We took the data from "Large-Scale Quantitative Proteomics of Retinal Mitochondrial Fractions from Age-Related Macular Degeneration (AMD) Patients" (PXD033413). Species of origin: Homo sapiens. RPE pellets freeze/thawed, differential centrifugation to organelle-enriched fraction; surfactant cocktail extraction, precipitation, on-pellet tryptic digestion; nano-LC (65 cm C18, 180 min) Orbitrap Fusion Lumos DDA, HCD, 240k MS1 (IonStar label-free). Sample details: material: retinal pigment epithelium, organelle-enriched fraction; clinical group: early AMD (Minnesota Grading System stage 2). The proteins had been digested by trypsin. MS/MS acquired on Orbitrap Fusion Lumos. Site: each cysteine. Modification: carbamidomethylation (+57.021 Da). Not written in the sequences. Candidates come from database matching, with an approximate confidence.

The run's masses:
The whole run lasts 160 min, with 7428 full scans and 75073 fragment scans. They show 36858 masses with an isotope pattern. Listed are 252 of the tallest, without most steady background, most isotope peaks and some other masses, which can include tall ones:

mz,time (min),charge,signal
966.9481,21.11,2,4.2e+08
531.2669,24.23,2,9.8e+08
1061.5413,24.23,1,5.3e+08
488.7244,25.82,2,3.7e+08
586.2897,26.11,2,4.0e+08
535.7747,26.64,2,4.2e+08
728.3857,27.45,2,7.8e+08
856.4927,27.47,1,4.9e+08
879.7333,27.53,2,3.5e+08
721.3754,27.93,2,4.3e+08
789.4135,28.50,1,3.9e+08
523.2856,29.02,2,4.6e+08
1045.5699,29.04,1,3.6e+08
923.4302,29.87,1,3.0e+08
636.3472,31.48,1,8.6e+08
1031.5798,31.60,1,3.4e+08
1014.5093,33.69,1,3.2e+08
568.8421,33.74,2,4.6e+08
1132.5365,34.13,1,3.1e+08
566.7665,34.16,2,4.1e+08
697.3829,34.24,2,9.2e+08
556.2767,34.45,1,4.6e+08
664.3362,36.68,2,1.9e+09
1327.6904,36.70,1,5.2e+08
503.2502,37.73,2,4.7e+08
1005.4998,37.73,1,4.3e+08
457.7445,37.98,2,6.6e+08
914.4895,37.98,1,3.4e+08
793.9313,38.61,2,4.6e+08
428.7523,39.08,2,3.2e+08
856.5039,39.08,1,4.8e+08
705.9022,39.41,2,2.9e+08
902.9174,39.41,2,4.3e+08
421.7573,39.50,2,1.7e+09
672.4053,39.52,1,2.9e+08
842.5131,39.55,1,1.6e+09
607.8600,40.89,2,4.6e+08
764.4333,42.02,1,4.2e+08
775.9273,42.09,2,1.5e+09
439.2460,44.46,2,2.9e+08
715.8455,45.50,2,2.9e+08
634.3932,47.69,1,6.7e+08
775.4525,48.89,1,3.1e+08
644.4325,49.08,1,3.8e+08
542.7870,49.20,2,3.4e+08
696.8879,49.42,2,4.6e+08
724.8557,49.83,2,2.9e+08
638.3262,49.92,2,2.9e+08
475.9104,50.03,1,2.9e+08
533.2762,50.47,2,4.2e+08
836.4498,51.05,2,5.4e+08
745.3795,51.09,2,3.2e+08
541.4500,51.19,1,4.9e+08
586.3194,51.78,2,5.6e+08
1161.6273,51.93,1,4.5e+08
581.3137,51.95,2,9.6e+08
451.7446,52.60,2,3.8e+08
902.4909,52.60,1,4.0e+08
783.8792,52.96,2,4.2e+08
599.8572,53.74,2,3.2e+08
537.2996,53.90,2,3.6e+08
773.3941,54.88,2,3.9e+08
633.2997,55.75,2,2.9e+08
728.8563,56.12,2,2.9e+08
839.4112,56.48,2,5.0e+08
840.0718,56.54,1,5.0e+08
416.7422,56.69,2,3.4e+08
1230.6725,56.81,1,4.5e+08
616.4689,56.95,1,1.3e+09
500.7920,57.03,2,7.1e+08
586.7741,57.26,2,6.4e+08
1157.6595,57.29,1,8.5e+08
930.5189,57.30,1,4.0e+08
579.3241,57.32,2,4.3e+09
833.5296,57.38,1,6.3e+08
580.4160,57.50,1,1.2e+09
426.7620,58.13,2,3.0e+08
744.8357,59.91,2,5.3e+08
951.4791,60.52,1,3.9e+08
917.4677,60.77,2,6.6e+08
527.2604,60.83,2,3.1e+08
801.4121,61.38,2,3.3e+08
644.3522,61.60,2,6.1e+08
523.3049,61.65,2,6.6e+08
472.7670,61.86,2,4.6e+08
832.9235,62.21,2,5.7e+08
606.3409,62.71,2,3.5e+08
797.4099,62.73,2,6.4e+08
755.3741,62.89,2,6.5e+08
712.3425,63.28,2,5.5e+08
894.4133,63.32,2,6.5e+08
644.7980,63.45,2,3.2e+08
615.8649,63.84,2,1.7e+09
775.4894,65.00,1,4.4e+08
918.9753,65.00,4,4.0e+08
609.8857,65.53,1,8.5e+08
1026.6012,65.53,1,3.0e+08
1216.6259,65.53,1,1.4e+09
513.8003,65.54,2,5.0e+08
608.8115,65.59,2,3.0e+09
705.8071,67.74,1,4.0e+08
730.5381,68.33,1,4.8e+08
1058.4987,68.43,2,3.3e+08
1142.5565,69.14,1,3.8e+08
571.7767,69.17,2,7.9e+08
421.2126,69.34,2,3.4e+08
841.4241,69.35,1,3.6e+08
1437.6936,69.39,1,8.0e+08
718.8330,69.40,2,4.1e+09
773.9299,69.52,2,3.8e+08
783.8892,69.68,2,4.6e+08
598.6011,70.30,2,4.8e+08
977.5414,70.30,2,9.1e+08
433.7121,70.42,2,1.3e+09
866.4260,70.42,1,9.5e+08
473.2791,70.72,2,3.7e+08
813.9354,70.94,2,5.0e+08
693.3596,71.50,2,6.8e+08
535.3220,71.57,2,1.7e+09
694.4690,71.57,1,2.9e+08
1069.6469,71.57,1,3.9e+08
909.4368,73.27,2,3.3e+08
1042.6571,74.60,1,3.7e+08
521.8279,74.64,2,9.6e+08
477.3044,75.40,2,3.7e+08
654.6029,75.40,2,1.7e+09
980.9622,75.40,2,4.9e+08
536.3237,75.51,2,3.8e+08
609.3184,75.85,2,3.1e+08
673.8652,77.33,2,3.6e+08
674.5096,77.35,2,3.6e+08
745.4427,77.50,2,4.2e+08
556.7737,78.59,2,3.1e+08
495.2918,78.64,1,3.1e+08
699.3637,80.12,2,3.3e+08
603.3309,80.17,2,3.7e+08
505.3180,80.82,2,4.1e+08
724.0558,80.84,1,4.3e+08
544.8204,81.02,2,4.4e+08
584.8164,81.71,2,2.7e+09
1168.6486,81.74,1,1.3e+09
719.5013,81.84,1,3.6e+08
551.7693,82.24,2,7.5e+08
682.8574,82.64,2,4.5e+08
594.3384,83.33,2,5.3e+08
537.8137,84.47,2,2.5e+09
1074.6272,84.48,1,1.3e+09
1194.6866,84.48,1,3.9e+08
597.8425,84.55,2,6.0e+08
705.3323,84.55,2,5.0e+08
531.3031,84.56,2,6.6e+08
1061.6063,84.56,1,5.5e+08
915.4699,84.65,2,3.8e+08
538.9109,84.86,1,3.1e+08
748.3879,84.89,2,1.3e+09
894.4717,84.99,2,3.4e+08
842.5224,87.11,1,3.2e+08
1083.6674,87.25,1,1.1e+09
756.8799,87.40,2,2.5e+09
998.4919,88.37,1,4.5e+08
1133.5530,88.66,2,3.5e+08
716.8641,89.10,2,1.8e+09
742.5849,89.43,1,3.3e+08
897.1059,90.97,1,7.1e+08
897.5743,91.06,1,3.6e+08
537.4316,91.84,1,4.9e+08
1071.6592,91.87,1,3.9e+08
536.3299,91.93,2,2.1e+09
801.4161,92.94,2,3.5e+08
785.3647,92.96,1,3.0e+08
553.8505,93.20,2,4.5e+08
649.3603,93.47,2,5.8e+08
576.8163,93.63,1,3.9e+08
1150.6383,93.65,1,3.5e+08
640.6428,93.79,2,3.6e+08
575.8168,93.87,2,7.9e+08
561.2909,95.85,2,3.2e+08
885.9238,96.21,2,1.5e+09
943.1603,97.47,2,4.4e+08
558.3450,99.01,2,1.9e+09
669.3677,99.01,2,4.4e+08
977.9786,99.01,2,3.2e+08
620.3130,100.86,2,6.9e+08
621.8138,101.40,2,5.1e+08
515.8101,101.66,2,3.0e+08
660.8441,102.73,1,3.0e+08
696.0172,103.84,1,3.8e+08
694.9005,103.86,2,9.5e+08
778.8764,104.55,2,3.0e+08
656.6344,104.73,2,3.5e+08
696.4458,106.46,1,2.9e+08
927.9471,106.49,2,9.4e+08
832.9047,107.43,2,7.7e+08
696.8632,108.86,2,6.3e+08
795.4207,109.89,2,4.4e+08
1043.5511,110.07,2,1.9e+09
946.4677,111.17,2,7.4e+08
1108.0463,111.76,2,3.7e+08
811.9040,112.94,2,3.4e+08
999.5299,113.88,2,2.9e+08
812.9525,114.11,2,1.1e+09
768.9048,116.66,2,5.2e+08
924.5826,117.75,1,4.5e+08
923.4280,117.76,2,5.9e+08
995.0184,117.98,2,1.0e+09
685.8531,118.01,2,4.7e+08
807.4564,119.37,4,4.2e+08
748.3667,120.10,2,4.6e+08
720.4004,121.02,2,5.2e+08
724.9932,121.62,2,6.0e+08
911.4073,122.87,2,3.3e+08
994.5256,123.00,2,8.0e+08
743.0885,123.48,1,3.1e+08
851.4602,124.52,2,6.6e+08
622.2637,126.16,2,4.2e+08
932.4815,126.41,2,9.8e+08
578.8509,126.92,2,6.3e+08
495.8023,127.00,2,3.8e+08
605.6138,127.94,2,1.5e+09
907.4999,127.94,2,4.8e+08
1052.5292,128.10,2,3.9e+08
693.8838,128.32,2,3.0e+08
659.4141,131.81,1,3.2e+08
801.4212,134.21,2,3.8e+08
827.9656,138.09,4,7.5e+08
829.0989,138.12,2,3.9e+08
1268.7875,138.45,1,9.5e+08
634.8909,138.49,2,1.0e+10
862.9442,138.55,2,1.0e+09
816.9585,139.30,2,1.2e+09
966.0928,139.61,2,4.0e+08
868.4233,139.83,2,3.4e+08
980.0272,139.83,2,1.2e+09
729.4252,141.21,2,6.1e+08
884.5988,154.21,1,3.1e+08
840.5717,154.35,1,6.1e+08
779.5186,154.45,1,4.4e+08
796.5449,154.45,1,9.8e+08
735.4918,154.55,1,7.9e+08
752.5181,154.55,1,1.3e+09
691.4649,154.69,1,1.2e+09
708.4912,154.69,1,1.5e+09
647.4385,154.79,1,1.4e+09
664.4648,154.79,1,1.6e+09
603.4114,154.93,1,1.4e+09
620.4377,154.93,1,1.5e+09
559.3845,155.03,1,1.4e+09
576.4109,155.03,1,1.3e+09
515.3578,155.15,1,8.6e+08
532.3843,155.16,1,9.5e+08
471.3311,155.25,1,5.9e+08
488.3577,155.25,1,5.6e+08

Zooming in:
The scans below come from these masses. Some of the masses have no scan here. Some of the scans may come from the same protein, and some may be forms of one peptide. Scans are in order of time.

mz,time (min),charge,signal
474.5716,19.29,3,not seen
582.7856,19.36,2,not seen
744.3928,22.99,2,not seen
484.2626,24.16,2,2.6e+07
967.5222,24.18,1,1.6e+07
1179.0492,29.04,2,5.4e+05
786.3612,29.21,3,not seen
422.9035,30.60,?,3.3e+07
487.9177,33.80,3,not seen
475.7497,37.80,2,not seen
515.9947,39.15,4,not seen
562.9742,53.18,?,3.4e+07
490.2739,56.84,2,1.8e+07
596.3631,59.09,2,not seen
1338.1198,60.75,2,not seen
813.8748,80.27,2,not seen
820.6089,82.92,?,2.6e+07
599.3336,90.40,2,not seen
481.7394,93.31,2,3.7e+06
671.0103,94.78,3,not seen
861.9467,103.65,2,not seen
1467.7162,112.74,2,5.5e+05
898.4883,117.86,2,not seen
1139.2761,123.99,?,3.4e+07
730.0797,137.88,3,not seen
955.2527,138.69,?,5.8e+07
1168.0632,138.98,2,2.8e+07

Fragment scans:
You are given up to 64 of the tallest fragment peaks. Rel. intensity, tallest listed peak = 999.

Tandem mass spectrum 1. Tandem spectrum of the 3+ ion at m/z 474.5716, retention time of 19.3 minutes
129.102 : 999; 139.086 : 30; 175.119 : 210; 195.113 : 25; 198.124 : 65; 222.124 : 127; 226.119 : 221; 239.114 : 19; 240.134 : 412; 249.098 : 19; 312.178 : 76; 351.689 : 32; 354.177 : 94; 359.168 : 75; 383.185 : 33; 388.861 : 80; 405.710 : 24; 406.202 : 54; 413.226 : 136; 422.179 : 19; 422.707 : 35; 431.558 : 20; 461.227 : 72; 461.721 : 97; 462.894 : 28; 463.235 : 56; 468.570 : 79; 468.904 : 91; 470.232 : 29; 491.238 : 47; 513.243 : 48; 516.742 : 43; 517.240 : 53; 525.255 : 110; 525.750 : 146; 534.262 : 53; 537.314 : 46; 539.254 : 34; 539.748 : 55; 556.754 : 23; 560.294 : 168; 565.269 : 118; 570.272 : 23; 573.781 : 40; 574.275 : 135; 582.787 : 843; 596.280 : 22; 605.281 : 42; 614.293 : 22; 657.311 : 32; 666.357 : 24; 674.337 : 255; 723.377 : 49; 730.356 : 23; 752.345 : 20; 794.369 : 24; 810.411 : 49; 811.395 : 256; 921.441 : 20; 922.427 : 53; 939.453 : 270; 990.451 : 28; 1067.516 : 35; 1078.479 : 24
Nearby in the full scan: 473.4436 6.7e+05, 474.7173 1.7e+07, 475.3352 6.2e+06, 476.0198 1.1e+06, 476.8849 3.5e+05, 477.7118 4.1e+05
Top hit: EKPQQHNFTHR, almost certain
Source protein: Transducin beta-like protein 2 (TBL2, Q9Y4P3)
Ion assignments:
- y1, 175.119
- internal-PQ-CO, 198.124
- internal-PQ, 226.119
- internal-TH, 239.114
- b2-H2O, 240.134
- y2, 312.178
- internal-PQQ, 354.177
- y9+++, 388.861
- y6++, 406.202
- y3, 413.226
- b7-H2O++, 422.707
- y10+++, 431.558
- y7-H2O++, 461.227
- y7-NH3++, 461.721
- precursor-H2O+++, 468.570
- precursor-H2O+++ iso1, 468.904
- y7++, 470.232
- internal-PQQH, 491.238
- y8-H2O++, 525.255
- y8-NH3++, 525.750
- y8++, 534.262
- y4, 560.294
- y9-H2O++, 573.781
- y9-NH3++, 574.275
- y9++, 582.787
- internal-PQQHN, 605.281
- y5-NH3, 657.311
- y5, 674.337
- internal-PQQHNF, 752.345
- y6-NH3, 794.369
- y6, 811.395
- y7-H2O, 921.441
- y7-NH3, 922.427
- y7, 939.453
- y8, 1067.516
Apparently also in the isolation window: RSDPGTSGEAYKR, charge 3, m/z 475.23; its peaks: b3 359.168, b5 513.243, y4 537.314, b6 614.293, y5 666.357, y6 723.377, y7 810.411

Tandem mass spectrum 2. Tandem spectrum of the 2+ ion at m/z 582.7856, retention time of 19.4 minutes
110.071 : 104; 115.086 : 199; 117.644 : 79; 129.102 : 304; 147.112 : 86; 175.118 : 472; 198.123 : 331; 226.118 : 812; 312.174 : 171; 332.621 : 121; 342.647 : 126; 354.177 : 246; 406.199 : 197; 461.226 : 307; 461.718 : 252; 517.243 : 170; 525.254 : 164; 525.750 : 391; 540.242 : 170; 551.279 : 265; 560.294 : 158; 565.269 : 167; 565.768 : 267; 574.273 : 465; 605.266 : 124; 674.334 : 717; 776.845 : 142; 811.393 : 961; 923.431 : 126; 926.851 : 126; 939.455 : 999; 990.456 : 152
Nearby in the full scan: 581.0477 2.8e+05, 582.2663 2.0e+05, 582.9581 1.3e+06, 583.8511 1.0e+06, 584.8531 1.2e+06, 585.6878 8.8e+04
Against scan 1, the neutral mass is about 257.14 Da lighter. Shared peaks include that scan's y1, y2, y4, y5, y6, y6++ and y7.
Top hit: PQQHNFTHR, almost certain
Source protein: Transducin beta-like protein 2 (TBL2, Q9Y4P3)
Ion assignments:
- imm. H, 110.071
- y1, 175.118
- a2, 198.123
- b2, 226.118
- y2, 312.174
- b3, 354.177
- y6++, 406.199
- y7-H2O++, 461.226
- y7-NH3++, 461.718
- y8-H2O++, 525.254
- y8-NH3++, 525.750
- y4, 560.294
- precursor-NH3++, 574.273
- y5, 674.334
- y6, 811.393
- y7, 939.455
- b8, 990.456

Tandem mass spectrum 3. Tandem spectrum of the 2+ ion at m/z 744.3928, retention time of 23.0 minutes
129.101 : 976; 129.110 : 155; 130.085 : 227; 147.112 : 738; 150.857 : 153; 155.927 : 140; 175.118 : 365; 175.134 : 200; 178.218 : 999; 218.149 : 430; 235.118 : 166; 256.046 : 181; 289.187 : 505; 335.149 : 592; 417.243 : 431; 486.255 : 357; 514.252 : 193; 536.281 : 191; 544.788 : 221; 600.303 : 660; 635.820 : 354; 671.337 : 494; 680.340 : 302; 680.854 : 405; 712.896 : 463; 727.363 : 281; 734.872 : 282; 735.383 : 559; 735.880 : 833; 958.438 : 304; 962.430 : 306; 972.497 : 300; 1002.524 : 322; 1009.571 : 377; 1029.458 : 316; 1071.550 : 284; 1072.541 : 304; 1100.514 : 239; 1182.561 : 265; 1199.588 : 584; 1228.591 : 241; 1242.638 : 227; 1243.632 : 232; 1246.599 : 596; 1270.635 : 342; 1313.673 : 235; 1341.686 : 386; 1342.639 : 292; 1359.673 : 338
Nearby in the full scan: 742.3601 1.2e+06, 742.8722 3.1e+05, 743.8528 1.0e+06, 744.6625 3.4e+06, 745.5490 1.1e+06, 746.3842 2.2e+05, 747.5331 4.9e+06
Top hit: KLEDDRNSLQAAK, almost certain
Source protein: Transport and Golgi organization protein 1 homolog (MIA3, Q5JRA6)
Ion assignments:
- y1-H2O, 129.101
- y1-NH3, 130.085
- y1, 147.112
- y2, 218.149
- y3, 289.187
- y4, 417.243
- b4, 486.255
- b9++, 536.281
- b10++, 600.303
- b11++, 635.820
- b12++, 671.337
- y12++, 680.340
- precursor-H2O++, 735.383
- precursor-NH3++, 735.880
- y9, 1002.524
- b9, 1071.550
- y10-NH3, 1100.514
- b10-NH3, 1182.561
- b10, 1199.588
- y11-H2O, 1228.591
- a11, 1242.638
- a11 iso1, 1243.632
- y11, 1246.599
- b11, 1270.635
- a12, 1313.673
- b12, 1341.686
- y12-NH3, 1342.639
- y12, 1359.673

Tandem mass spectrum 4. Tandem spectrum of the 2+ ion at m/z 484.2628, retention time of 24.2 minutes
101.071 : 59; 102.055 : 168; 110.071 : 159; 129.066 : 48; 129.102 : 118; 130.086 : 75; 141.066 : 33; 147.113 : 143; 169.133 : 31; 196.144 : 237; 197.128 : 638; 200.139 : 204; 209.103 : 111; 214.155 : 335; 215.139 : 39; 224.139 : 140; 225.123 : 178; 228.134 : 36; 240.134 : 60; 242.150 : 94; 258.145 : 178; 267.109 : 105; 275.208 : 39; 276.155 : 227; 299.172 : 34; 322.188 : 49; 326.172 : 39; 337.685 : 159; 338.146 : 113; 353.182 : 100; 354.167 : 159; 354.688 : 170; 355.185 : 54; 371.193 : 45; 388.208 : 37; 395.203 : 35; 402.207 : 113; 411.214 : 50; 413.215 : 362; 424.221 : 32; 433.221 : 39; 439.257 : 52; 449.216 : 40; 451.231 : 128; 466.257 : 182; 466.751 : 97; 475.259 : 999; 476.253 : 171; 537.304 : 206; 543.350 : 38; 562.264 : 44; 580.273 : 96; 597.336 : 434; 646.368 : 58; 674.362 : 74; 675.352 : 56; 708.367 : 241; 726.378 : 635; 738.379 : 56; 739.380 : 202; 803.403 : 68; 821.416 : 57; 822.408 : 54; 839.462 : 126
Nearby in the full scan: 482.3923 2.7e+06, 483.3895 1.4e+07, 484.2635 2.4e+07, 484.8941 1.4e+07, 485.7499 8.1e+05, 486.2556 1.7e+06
Top hit: QLEIAHEK, almost certain
Source protein: Alpha-2-macroglobulin receptor-associated protein (LRPAP1, P30533)
Ion assignments:
- a1, 101.071
- imm. E, 102.055
- imm. H, 110.071
- y1-H2O, 129.102
- y1-NH3, 130.086
- y1, 147.113
- internal-AH, 209.103
- a2, 214.155
- b2-H2O, 224.139
- b2-NH3, 225.123
- b2, 242.150
- y2-H2O, 258.145
- internal-HE, 267.109
- y2, 276.155
- y5++, 299.172
- internal-IAH, 322.188
- b6-H2O++, 337.685
- internal-AHE, 338.146
- b3-H2O, 353.182
- b3-NH3, 354.167
- y6-H2O++, 354.688
- b3, 371.193
- y3-H2O, 395.203
- b7-H2O++, 402.207
- b7++, 411.214
- y3, 413.215
- internal-EIAH, 451.231
- precursor-H2O++, 475.259
- b5-H2O, 537.304
- y5, 597.336
- b6-H2O, 674.362
- b6-NH3, 675.352
- y6-H2O, 708.367
- y6, 726.378
- b7-H2O, 803.403
- b7, 821.416
- y7, 839.462

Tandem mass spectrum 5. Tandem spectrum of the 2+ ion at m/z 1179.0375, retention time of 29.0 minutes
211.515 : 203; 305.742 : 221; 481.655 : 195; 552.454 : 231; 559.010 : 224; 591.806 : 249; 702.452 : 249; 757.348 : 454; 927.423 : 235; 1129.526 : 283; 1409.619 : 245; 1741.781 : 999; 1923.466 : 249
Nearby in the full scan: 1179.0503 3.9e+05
Top hit: TSGLAGEPEGELSKEDHENTEK, about even
Source protein: Transport and Golgi organization protein 1 homolog (MIA3, Q5JRA6), if the peptide is right
Ion assignments:
- y6, 757.348
- y16-NH3++, 927.423
- y9, 1129.526
- y15, 1741.781

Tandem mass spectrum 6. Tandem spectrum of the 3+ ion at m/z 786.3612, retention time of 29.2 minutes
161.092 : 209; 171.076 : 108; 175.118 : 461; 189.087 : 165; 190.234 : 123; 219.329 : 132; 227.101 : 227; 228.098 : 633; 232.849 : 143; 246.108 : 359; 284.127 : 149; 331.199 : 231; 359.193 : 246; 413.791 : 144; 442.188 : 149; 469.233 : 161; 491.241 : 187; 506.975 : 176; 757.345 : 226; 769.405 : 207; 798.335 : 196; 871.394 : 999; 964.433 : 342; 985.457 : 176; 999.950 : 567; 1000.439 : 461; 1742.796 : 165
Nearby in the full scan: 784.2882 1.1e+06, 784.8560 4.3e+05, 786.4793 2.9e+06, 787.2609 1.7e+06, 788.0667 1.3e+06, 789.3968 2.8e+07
Top hit: TSGLAGEPEGELSKEDHENTEK, highly likely
Source protein: Transport and Golgi organization protein 1 homolog (MIA3, Q5JRA6)
Ion assignments:
- a2, 161.092
- b2-H2O, 171.076
- b2, 189.087
- internal-EP, 227.101
- b3-H2O, 228.098
- b3, 246.108
- a4, 331.199
- b4, 359.193
- b6-H2O, 469.233
- y4, 491.241
- y6, 757.345
- y15++, 871.394
- y17++, 964.433
- y18++, 999.950

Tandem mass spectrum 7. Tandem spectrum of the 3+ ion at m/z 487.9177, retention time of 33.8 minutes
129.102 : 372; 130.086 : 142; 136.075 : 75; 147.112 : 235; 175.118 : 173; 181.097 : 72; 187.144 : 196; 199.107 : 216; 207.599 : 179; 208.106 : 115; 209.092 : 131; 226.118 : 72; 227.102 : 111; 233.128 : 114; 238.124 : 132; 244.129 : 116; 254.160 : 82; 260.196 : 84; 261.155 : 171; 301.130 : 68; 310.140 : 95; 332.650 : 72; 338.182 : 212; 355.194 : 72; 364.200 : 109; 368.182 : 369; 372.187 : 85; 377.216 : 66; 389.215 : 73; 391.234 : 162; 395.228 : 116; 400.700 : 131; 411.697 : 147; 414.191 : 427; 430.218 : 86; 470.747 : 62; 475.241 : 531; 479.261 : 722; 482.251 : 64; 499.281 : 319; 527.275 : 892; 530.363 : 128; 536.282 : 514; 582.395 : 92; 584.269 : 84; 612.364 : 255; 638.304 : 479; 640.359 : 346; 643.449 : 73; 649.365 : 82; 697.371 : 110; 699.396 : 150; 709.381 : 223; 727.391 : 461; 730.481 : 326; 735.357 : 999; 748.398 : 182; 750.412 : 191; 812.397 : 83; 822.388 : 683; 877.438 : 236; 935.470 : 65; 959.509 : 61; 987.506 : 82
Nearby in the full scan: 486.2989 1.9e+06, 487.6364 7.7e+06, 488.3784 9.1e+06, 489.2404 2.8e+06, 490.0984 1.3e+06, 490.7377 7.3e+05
Top hit: RPCLISPYHYR, almost certain
Source protein: Lipase maturation factor 1 (LMF1, Q96S06)
Ion assignments:
- imm. Y, 136.075
- y1, 175.118
- b3++, 207.599
- y3++, 238.124
- b2, 254.160
- internal-YH, 301.130
- y2, 338.182
- b6-H2O++, 355.194
- b6++, 364.200
- y5++, 368.182
- y6++, 411.697
- b3, 414.191
- y3, 475.241
- a4, 499.281
- b4, 527.275
- a5, 612.364
- y4, 638.304
- b5, 640.359
- a6, 699.396
- b6-H2O, 709.381
- b6, 727.391
- y5, 735.357
- y6, 822.388
- y7, 935.470
- a8, 959.509
- b8, 987.506
Apparently also in the isolation window: SGVSLAALKK, charge 2, m/z 487.30; its peaks: y1 147.112, b3 244.129, y5 530.363, y6 643.449, y7 730.481

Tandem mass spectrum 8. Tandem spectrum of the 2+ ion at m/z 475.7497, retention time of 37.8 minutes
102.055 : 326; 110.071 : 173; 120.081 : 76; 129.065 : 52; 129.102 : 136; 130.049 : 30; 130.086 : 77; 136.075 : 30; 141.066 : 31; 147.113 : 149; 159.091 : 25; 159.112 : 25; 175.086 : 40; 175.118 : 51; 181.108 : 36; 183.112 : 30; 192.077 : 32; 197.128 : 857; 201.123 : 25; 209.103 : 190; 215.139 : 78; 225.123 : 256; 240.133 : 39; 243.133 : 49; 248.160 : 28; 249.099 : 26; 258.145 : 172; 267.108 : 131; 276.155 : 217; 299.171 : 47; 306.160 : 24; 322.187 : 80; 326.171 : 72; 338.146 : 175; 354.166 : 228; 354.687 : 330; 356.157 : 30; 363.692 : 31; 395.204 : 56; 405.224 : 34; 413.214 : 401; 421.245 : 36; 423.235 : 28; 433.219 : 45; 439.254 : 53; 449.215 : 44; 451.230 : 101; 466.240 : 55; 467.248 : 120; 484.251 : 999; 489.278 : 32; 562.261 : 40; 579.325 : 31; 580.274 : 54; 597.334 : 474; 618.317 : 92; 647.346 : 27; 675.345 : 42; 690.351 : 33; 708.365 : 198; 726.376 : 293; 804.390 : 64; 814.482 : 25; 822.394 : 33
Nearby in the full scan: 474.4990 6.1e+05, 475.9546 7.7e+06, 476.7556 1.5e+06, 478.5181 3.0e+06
Compared with scan 4, this peptide measures about 17.03 Da lighter. Shared peaks include scan 4's y1, y2, y3, y5, y5++ and y6. Shifted by that mass: that scan's b2 to 225.123, b3 to 354.166, b7 to 804.390.
Top hit: [-17.0265]-QLEIAHEK, almost certain
Source protein: Alpha-2-macroglobulin receptor-associated protein (LRPAP1, P30533)
Ion assignments:
- imm. E, 102.055
- imm. H, 110.071
- y1-H2O, 129.102
- y1-NH3, 130.086
- y1, 147.113
- internal-AH-CO, 181.108
- a2, 197.128
- internal-AH, 209.103
- internal-LE-CO, 215.139
- b2, 225.123
- internal-LE, 243.133
- internal-HE-H2O, 249.099
- y2-H2O, 258.145
- internal-HE, 267.108
- y2, 276.155
- y5++, 299.171
- internal-IAH, 322.187
- a3, 326.171
- internal-AHE, 338.146
- b3, 354.166
- y6-H2O++, 354.687
- y6++, 363.692
- y3-H2O, 395.204
- y3, 413.214
- a4, 439.254
- internal-EIAH, 451.230
- y4-H2O, 466.240
- b4, 467.248
- y4, 484.251
- y5-H2O, 579.325
- y5, 597.334
- a6, 647.346
- b6, 675.345
- y6-H2O, 708.365
- y6, 726.376
- b7, 804.390

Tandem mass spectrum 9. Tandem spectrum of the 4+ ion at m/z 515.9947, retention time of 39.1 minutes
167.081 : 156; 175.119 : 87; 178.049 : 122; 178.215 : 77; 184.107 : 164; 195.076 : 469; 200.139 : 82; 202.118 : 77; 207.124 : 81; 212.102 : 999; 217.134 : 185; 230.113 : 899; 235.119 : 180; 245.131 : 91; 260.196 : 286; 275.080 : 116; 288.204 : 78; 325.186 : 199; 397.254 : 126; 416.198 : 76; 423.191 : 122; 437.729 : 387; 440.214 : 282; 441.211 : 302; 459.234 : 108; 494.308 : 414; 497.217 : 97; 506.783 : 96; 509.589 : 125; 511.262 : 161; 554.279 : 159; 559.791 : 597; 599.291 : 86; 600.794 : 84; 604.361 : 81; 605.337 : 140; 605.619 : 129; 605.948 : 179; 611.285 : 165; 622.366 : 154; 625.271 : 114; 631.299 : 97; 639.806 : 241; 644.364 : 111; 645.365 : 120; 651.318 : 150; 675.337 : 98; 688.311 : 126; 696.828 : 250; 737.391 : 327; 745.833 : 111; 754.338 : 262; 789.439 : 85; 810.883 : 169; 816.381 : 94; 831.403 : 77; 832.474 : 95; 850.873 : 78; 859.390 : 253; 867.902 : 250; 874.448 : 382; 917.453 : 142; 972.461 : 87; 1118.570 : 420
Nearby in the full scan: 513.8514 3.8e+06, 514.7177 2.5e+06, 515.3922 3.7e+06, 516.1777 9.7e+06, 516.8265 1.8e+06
Top hit: TQPNLDNCPFHDQPHLK, almost certain
Source protein: Cystatin-C (CST3, P01034)
Ion assignments:
- a2, 202.118
- internal-PH-CO, 207.124
- b2-H2O, 212.102
- b2, 230.113
- internal-PH, 235.119
- y2, 260.196
- internal-NC, 275.080
- internal-PNL, 325.186
- y3, 397.254
- b4-H2O, 423.191
- y7++, 437.729
- internal-PNLD, 440.214
- b4, 441.211
- y4, 494.308
- internal-PFHD, 497.217
- y8++, 511.262
- y9++, 559.791
- y5-NH3, 605.337
- y15+++, 611.285
- y5, 622.366
- internal-PFHDQ, 625.271
- y10-NH3++, 631.299
- y10++, 639.806
- y11-NH3++, 688.311
- y11++, 696.828
- y6, 737.391
- y12-NH3++, 745.833
- y12++, 754.338
- y13++, 810.883
- y14-NH3++, 859.390
- y14++, 867.902
- y7, 874.448
- y9, 1118.570

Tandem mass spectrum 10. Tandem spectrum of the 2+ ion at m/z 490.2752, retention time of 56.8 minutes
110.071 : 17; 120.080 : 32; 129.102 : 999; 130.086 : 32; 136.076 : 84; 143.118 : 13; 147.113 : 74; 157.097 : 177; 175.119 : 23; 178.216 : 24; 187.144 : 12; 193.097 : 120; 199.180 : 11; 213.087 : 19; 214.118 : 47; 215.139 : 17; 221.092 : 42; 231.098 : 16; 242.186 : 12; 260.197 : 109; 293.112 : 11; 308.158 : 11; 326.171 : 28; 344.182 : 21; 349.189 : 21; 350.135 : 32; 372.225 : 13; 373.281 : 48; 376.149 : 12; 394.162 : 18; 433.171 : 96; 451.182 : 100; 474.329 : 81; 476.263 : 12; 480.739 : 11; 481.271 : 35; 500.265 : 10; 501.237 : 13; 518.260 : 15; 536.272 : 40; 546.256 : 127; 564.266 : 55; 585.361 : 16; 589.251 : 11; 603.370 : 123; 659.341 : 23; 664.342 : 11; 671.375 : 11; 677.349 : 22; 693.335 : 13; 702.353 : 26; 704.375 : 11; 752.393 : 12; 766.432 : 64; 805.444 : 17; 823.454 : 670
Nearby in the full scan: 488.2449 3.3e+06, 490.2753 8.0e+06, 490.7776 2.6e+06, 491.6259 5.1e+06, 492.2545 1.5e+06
Top hit: GVGYETILK, almost certain
Source protein: G-protein coupled receptor family C group 5 member C (GPRC5C, Q9NQ84)
Ion assignments:
- a2, 129.102
- y1-NH3, 130.086
- imm. Y, 136.076
- y1, 147.113
- b2, 157.097
- internal-TI-CO, 187.144
- internal-GY-CO, 193.097
- internal-ET-H2O, 213.087
- b3, 214.118
- internal-TI, 215.139
- internal-GY, 221.092
- internal-ET, 231.098
- y2-H2O, 242.186
- y2, 260.197
- internal-YE, 293.112
- internal-ETI-H2O, 326.171
- internal-ETI, 344.182
- internal-GYE, 350.135
- y3, 373.281
- internal-YET-H2O, 376.149
- internal-YET, 394.162
- internal-GYET, 451.182
- y4, 474.329
- precursor-H2O++, 481.271
- y5-H2O, 585.361
- y5, 603.370
- y6, 766.432
- y7-H2O, 805.444
- y7, 823.454

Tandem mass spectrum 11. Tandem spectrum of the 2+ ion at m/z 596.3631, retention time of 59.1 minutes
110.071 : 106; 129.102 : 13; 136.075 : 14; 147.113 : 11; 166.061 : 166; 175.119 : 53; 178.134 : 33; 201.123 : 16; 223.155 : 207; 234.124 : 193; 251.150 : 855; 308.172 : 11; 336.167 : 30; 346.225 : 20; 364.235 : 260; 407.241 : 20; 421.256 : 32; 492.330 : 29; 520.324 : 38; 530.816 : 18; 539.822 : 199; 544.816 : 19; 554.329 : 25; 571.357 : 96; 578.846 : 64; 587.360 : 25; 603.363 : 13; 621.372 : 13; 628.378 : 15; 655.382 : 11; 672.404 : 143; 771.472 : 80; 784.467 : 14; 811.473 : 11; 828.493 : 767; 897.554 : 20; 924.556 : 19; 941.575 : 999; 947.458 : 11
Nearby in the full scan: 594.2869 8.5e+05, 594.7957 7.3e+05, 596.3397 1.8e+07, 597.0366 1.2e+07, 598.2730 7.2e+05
Top hit: LHLTLPQTLR, more likely than not
Ion assignments:
- imm. H, 110.071
- y1, 175.119
- a2, 223.155
- b2, 251.150
- b3-H2O, 346.225
- b3, 364.235
- y9-H2O++, 530.816
- y9++, 539.822
- precursor-H2O++, 587.360
- y7-NH3, 811.473
- y7, 828.493
- y8-NH3, 924.556
- y8, 941.575

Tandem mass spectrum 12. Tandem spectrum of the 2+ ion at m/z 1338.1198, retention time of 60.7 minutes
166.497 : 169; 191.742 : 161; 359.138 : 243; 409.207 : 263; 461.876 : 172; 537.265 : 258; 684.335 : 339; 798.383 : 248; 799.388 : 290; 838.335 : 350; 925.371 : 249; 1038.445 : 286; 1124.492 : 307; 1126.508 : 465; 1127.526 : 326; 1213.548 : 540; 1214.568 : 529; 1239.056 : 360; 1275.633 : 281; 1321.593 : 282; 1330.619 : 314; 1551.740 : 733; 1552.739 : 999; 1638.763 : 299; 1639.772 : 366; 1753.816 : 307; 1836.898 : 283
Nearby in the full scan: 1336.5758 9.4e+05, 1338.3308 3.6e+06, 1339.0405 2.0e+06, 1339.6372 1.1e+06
Top hit: AKPTCTTYNSPQLSAQENFQFDK, highly likely
Source protein: MTOR-associated protein MEAK7 (MEAK7, Q6P9B6)
Ion assignments:
- internal-PTC, 359.138
- y3, 409.207
- y4, 537.265
- y5, 684.335
- y6, 798.383
- y8-NH3, 1038.445
- b10, 1124.492
- y9, 1126.508
- y10, 1213.548
- y13, 1551.740
- y13 iso1, 1552.739
- y14, 1638.763
- y14 iso1, 1639.772

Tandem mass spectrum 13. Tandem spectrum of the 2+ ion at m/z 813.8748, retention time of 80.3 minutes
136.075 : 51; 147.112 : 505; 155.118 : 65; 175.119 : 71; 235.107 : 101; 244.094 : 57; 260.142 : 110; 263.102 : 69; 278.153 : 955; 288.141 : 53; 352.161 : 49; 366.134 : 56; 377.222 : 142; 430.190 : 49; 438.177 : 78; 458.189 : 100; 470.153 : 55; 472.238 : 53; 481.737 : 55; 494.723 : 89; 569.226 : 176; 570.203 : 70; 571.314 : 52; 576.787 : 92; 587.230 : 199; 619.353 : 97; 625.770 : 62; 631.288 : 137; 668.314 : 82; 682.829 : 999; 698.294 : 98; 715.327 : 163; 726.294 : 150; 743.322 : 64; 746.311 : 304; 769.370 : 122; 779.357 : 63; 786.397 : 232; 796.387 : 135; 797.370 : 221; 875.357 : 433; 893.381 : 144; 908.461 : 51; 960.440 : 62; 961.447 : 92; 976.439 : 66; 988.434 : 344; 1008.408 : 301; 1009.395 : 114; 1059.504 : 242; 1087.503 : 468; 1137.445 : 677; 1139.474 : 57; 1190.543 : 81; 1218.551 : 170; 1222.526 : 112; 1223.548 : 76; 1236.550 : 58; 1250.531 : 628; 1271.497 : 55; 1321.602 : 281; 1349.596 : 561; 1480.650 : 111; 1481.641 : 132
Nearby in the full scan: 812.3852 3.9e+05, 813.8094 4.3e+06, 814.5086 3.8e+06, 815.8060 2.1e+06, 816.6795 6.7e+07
Top hit: FDPDRFDDELVMK, almost certain
Source protein: Cytochrome P450 20A1 (CYP20A1, Q6UW02)
Ion assignments:
- y1, 147.112
- a2, 235.107
- y2-H2O, 260.142
- b2, 263.102
- y2, 278.153
- y3, 377.222
- b9++, 569.226
- y9++, 576.787
- y5, 619.353
- b10++, 625.770
- b5, 631.288
- y11++, 682.829
- internal-PDRFDD, 746.311
- b7-H2O, 875.357
- b7, 893.381
- b8, 1008.408
- b9, 1137.445
- b10, 1250.531
- a11, 1321.602
- b11, 1349.596
- b12, 1480.650
- b12 iso1, 1481.641

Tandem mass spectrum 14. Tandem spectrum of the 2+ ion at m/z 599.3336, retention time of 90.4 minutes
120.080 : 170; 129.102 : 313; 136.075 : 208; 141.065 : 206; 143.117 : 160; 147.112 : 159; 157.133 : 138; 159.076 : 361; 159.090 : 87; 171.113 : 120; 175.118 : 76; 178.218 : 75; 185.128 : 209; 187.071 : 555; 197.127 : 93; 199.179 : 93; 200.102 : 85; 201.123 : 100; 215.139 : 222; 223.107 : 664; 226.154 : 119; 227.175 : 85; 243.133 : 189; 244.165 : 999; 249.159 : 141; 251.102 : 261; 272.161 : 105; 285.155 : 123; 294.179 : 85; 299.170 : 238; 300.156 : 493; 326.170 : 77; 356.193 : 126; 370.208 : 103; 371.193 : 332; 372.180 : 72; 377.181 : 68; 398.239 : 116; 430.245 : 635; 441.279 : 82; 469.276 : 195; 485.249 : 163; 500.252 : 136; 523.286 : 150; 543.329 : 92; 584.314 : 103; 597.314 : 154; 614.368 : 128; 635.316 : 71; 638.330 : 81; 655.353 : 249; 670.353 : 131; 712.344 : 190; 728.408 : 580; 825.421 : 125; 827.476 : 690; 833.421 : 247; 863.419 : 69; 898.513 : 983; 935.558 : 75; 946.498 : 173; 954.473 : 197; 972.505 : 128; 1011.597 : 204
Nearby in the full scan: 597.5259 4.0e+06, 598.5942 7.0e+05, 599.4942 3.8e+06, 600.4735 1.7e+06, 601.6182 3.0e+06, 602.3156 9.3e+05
Top hit: GEIAVNALWPK, almost certain
Source protein: Hydroxysteroid dehydrogenase-like protein 2 (HSDL2, Q6YN16)
Ion assignments:
- y1-H2O, 129.102
- internal-AV-CO, 143.117
- y1, 147.112
- internal-IA-CO, 157.133
- a2, 159.076
- imm. W, 159.090
- internal-AV, 171.113
- internal-IA, 185.128
- b2, 187.071
- internal-EI-CO, 215.139
- y2-H2O, 226.154
- internal-EI, 243.133
- y2, 244.165
- a3, 272.161
- internal-AVN, 285.155
- y5-NH3++, 299.170
- b3, 300.156
- y6-NH3++, 356.193
- b4, 371.193
- internal-IAVN, 398.239
- y3, 430.245
- internal-NALW, 485.249
- y4, 543.329
- y5, 614.368
- y6, 728.408
- y7, 827.476
- y8, 898.513
- y9, 1011.597

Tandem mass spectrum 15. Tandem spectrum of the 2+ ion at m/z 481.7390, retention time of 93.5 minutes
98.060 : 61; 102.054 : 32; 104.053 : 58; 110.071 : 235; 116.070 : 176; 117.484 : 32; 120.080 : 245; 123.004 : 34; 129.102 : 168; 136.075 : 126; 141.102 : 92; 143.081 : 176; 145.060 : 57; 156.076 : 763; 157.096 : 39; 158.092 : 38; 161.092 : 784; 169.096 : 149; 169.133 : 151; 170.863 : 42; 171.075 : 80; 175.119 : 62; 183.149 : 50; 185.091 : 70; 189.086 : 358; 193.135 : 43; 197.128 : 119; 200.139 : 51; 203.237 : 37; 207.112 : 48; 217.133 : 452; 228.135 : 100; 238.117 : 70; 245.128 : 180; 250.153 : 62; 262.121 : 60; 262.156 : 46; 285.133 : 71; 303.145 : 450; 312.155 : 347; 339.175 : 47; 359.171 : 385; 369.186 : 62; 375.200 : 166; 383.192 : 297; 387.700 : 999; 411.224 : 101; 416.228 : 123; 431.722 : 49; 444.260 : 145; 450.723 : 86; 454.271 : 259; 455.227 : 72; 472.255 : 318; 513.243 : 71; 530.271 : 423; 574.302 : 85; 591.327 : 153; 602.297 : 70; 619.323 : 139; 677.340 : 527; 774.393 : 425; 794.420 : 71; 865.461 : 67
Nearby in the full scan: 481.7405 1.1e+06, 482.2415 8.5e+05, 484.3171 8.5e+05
Top hit: unknown

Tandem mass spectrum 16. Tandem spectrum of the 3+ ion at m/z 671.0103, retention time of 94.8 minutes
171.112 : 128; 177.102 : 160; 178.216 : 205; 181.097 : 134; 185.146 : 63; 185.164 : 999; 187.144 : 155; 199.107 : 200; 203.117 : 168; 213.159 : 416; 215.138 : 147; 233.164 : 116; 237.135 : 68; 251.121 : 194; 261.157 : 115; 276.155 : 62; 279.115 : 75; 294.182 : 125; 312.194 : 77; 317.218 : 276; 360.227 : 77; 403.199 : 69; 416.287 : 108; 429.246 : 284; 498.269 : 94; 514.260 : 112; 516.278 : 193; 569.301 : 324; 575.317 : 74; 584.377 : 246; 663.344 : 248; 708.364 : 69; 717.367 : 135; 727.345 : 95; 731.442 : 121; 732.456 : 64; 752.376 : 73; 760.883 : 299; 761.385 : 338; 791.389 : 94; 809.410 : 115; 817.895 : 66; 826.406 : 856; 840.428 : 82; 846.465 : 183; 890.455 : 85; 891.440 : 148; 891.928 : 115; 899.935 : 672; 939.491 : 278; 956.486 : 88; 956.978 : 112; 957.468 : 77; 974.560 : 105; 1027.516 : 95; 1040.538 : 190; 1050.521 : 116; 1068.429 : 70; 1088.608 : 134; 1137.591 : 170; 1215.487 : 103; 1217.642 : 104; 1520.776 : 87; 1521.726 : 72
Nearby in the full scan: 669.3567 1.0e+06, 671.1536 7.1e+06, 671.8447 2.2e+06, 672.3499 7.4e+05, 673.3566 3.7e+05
Top hit: VLFMSSEENKDFPAVGLK, almost certain
Source protein: Glycoprotein-N-acetylgalactosamine 3-beta-galactosyltransferase 1 (C1GALT1, Q9NS00)
Ion assignments:
- internal-AV, 171.112
- a2, 185.164
- b2, 213.159
- internal-FM-CO, 251.121
- internal-FM, 279.115
- y3, 317.218
- b3, 360.227
- y4, 416.287
- y6, 584.377
- y13-H2O++, 708.364
- y13++, 717.367
- y7, 731.442
- y14-NH3++, 752.376
- y14++, 760.883
- y14++ iso1, 761.385
- y15-NH3++, 817.895
- y15++, 826.406
- y8, 846.465
- y16++, 899.935
- y17++, 956.486
- y9, 974.560
- y10, 1088.608
- y11, 1217.642
Apparently also in the isolation window: GFPTIYFSPANK, charge 2, m/z 671.34; its peaks: y2 261.157, b4 403.199, y4 429.246, b5 516.278, y6 663.344, y8 939.491, y9 1040.538, y10 1137.591

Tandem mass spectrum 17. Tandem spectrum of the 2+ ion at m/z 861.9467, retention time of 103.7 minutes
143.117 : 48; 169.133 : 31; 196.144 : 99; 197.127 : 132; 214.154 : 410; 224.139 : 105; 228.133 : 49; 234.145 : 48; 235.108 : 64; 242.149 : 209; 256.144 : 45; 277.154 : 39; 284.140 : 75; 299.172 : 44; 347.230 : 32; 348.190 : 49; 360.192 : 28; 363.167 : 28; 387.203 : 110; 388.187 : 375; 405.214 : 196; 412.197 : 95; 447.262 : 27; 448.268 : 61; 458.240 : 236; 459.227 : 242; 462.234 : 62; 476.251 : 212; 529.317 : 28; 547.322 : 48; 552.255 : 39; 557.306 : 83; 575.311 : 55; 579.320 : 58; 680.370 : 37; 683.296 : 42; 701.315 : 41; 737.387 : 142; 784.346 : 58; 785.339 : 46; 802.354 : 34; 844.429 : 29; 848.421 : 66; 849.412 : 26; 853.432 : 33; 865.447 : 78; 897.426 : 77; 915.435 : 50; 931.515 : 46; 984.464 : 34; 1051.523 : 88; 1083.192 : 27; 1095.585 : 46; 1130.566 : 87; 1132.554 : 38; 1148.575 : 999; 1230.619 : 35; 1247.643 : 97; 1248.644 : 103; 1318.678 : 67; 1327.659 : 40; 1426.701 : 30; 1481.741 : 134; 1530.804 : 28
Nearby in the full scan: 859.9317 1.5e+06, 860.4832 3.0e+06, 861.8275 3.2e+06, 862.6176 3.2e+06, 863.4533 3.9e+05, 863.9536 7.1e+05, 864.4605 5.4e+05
Top hit: QIYAVPWQGTMTLSK, almost certain
Source protein: Cystatin-C (CST3, P01034)
Ion assignments:
- internal-VP-CO, 169.133
- internal-VP, 197.127
- a2, 214.154
- b2-H2O, 224.139
- y2, 234.145
- internal-YA, 235.108
- b2, 242.149
- internal-PW-CO, 256.144
- internal-IY, 277.154
- internal-PW, 284.140
- y3, 347.230
- internal-IYA, 348.190
- y7-H2O++, 360.192
- b3-H2O, 387.203
- b3-NH3, 388.187
- b3, 405.214
- internal-PWQ, 412.197
- internal-IYAV, 447.262
- b4-H2O, 458.240
- b4-NH3, 459.227
- b4, 476.251
- a5, 547.322
- b5-H2O, 557.306
- b5, 575.311
- y5, 579.320
- y6, 680.370
- y7, 737.387
- y8-NH3, 848.421
- precursor-NH3++, 853.432
- y8, 865.447
- y9, 1051.523
- y10-H2O, 1130.566
- y10, 1148.575
- y11-NH3, 1230.619
- y11, 1247.643
- y11 iso1, 1248.644
- y12, 1318.678
- y13, 1481.741

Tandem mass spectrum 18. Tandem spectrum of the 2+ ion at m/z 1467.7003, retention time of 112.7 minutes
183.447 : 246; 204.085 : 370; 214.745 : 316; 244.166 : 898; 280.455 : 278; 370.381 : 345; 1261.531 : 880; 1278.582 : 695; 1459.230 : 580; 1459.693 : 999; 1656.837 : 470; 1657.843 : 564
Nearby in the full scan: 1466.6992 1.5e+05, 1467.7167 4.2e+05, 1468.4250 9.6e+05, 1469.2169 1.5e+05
Top hit: QGKPQSATDYSDPDNVDDGLFIVDIPK, about even
Source protein: Transport and Golgi organization protein 1 homolog (MIA3, Q5JRA6), if the peptide is right
Ion assignments:
- y2, 244.166
- b12-NH3, 1261.531
- b12, 1278.582
- y15, 1656.837
- y15 iso1, 1657.843

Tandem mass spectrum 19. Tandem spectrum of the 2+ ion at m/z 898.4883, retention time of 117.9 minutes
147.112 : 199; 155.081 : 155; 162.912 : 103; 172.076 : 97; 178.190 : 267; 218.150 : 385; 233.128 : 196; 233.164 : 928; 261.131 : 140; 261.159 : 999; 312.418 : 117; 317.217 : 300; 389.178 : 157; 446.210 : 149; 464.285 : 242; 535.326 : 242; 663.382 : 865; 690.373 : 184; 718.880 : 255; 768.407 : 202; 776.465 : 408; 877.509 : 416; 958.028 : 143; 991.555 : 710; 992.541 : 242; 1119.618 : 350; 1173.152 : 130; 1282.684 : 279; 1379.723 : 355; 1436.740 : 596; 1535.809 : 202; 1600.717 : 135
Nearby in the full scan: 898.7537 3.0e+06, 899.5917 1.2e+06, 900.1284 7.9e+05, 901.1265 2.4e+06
Top hit: FLVGPYQNTIGAAFVAK, almost certain
Source protein: Ras-related protein Rab-24 (RAB24, Q969Q5)
Ion assignments:
- y1, 147.112
- internal-GP, 155.081
- y2, 218.150
- a2, 233.164
- b2, 261.159
- y3, 317.217
- internal-PYQ, 389.178
- y4, 464.285
- y5, 535.326
- y7, 663.382
- y13++, 690.373
- y14++, 718.880
- y15++, 768.407
- y8, 776.465
- y9, 877.509
- y10, 991.555
- y11, 1119.618
- y12, 1282.684
- y13, 1379.723
- y14, 1436.740
- y15, 1535.809

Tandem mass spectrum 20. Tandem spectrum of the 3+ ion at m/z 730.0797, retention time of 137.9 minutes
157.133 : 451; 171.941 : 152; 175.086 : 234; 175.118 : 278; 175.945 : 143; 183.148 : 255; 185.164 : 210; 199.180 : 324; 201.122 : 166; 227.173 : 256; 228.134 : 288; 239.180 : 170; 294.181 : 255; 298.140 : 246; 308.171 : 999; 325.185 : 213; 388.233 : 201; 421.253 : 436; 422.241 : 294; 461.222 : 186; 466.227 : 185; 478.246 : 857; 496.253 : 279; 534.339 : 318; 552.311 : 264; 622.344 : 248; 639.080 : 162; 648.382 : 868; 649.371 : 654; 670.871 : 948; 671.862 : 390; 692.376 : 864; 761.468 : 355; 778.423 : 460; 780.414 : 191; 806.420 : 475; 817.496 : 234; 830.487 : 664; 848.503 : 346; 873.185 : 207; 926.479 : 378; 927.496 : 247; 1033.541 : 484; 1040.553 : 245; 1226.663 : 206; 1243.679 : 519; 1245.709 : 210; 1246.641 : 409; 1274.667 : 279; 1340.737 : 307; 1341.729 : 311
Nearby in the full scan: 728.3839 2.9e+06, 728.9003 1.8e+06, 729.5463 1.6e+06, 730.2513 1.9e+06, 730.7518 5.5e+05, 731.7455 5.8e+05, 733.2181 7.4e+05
Top hit: VAHILNISPPLNLNPVW[+15.9949]FK, more likely than not
Source protein: Hydroxysteroid dehydrogenase-like protein 2 (HSDL2, Q6YN16), if the peptide is right
Ion assignments:
- internal-IL-CO, 199.180
- internal-IS, 201.122
- internal-IL, 227.173
- internal-LN, 228.134
- y2, 294.181
- b3, 308.171
- internal-PLN, 325.185
- b4, 421.253
- internal-PPLN, 422.241
- y3-H2O, 478.246
- y3, 496.253
- b5, 534.339
- internal-PLNLN, 552.311
- y10++, 622.344
- b6, 648.382
- internal-PPLNLN, 649.371
- y11++, 670.871
- y5, 692.376
- b7, 761.468
- y6, 806.420
- b8-H2O, 830.487
- b8, 848.503
- y8, 1033.541
- y10-NH3, 1226.663
- y10, 1243.679
- y11, 1340.737
- y11 iso1, 1341.729

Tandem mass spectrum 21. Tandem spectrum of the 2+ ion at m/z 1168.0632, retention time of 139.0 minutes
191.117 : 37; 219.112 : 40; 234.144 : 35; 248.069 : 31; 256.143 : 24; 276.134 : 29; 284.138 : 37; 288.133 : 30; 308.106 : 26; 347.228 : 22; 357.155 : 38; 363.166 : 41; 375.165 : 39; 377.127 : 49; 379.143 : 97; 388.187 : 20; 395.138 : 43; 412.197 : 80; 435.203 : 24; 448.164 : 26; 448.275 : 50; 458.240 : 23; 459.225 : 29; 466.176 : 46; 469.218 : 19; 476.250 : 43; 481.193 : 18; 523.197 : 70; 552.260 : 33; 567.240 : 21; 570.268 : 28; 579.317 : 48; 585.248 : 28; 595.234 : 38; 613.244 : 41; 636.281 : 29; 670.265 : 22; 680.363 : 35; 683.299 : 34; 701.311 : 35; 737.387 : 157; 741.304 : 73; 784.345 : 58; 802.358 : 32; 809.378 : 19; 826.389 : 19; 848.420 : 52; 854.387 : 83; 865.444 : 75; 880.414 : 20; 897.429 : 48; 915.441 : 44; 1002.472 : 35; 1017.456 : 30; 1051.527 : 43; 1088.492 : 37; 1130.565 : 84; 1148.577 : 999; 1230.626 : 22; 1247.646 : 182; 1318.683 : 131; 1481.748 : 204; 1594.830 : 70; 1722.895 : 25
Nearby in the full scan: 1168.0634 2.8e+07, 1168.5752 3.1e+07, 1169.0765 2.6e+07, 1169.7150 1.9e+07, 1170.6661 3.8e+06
Relative to scan 17, the neutral mass is about 612.23 Da heavier. The peaks in common include that scan's y6, y7, y8, y9, y10, y11, y12 and y13. Shifted by that mass: that scan's b2 to 854.387 (b7 here), b3 to 1017.456 (b8 here), b4 to 1088.492 (b9 here).
Top hit: AFCSFQIYAVPWQGTMTLSK, almost certain
Source protein: Cystatin-C (CST3, P01034)
Ion assignments:
- a2, 191.117
- b2, 219.112
- y2, 234.144
- internal-CS, 248.069
- internal-PW-CO, 256.143
- internal-FQ, 276.134
- internal-PW, 284.138
- internal-FC, 308.106
- y3, 347.228
- internal-SFQ, 363.166
- internal-FCS-H2O, 377.127
- b3, 379.143
- internal-FCS, 395.138
- internal-PWQ, 412.197
- b4-H2O, 448.164
- y4, 448.275
- b4, 466.176
- internal-PWQG, 469.218
- internal-SFQI, 476.250
- internal-CSFQ, 523.197
- internal-PWQGT, 570.268
- y5, 579.317
- a5, 585.248
- b5-H2O, 595.234
- b5, 613.244
- y6, 680.363
- internal-PWQGTM, 701.311
- y7, 737.387
- b6, 741.304
- a7, 826.389
- y8-NH3, 848.420
- b7, 854.387
- y8, 865.444
- b8, 1017.456
- y9, 1051.527
- b9, 1088.492
- y10-H2O, 1130.565
- y10, 1148.577
- y11-NH3, 1230.626
- y11, 1247.646
- y12, 1318.683
- y13, 1481.748
- y14, 1594.830
- y15, 1722.895

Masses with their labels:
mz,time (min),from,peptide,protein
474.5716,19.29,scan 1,EKPQQHNFTHR,TBL2
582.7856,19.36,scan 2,PQQHNFTHR,TBL2
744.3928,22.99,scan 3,KLEDDRNSLQAAK,MIA3
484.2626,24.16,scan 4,QLEIAHEK,LRPAP1
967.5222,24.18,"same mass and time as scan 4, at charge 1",QLEIAHEK,LRPAP1
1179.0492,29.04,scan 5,TSGLAGEPEGELSKEDHENTEK (uncertain),"MIA3, if the peptide is right"
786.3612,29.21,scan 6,TSGLAGEPEGELSKEDHENTEK,MIA3
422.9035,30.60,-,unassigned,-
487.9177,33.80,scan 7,RPCLISPYHYR,LMF1
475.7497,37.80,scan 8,[-17.0265]-QLEIAHEK,LRPAP1
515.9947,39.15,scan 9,TQPNLDNCPFHDQPHLK,CST3
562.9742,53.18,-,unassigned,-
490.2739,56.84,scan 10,GVGYETILK,GPRC5C
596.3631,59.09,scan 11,LHLTLPQTLR (uncertain),-
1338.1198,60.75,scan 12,AKPTCTTYNSPQLSAQENFQFDK,MEAK7
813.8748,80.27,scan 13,FDPDRFDDELVMK,CYP20A1
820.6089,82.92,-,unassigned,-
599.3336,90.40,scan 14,GEIAVNALWPK,HSDL2
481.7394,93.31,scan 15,unassigned,-
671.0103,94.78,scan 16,VLFMSSEENKDFPAVGLK,C1GALT1
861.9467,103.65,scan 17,QIYAVPWQGTMTLSK,CST3
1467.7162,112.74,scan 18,QGKPQSATDYSDPDNVDDGLFIVDIPK (uncertain),"MIA3, if the peptide is right"
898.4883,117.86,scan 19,FLVGPYQNTIGAAFVAK,RAB24
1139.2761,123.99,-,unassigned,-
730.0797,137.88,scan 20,VAHILNISPPLNLNPVW[+15.9949]FK (uncertain),"HSDL2, if the peptide is right"
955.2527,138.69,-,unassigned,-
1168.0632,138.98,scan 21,AFCSFQIYAVPWQGTMTLSK,CST3

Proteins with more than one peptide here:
- Scans 1 and 2: 2 peptides of Transducin beta-like protein 2 (TBL2, Q9Y4P3). These scans cover residues 70-80 of its 447 residues.
- Scans 3 and 6: 2 peptides of Transport and Golgi organization protein 1 homolog (MIA3, Q5JRA6). These scans cover residues 864-885 and 1494-1506 of its 1907 residues. Scans 5 and 18 may belong here too.
- Scans 9, 17 and 21: 3 peptides of Cystatin-C (CST3, P01034). These scans cover residues 102-118 and 121-140 of its 146 residues.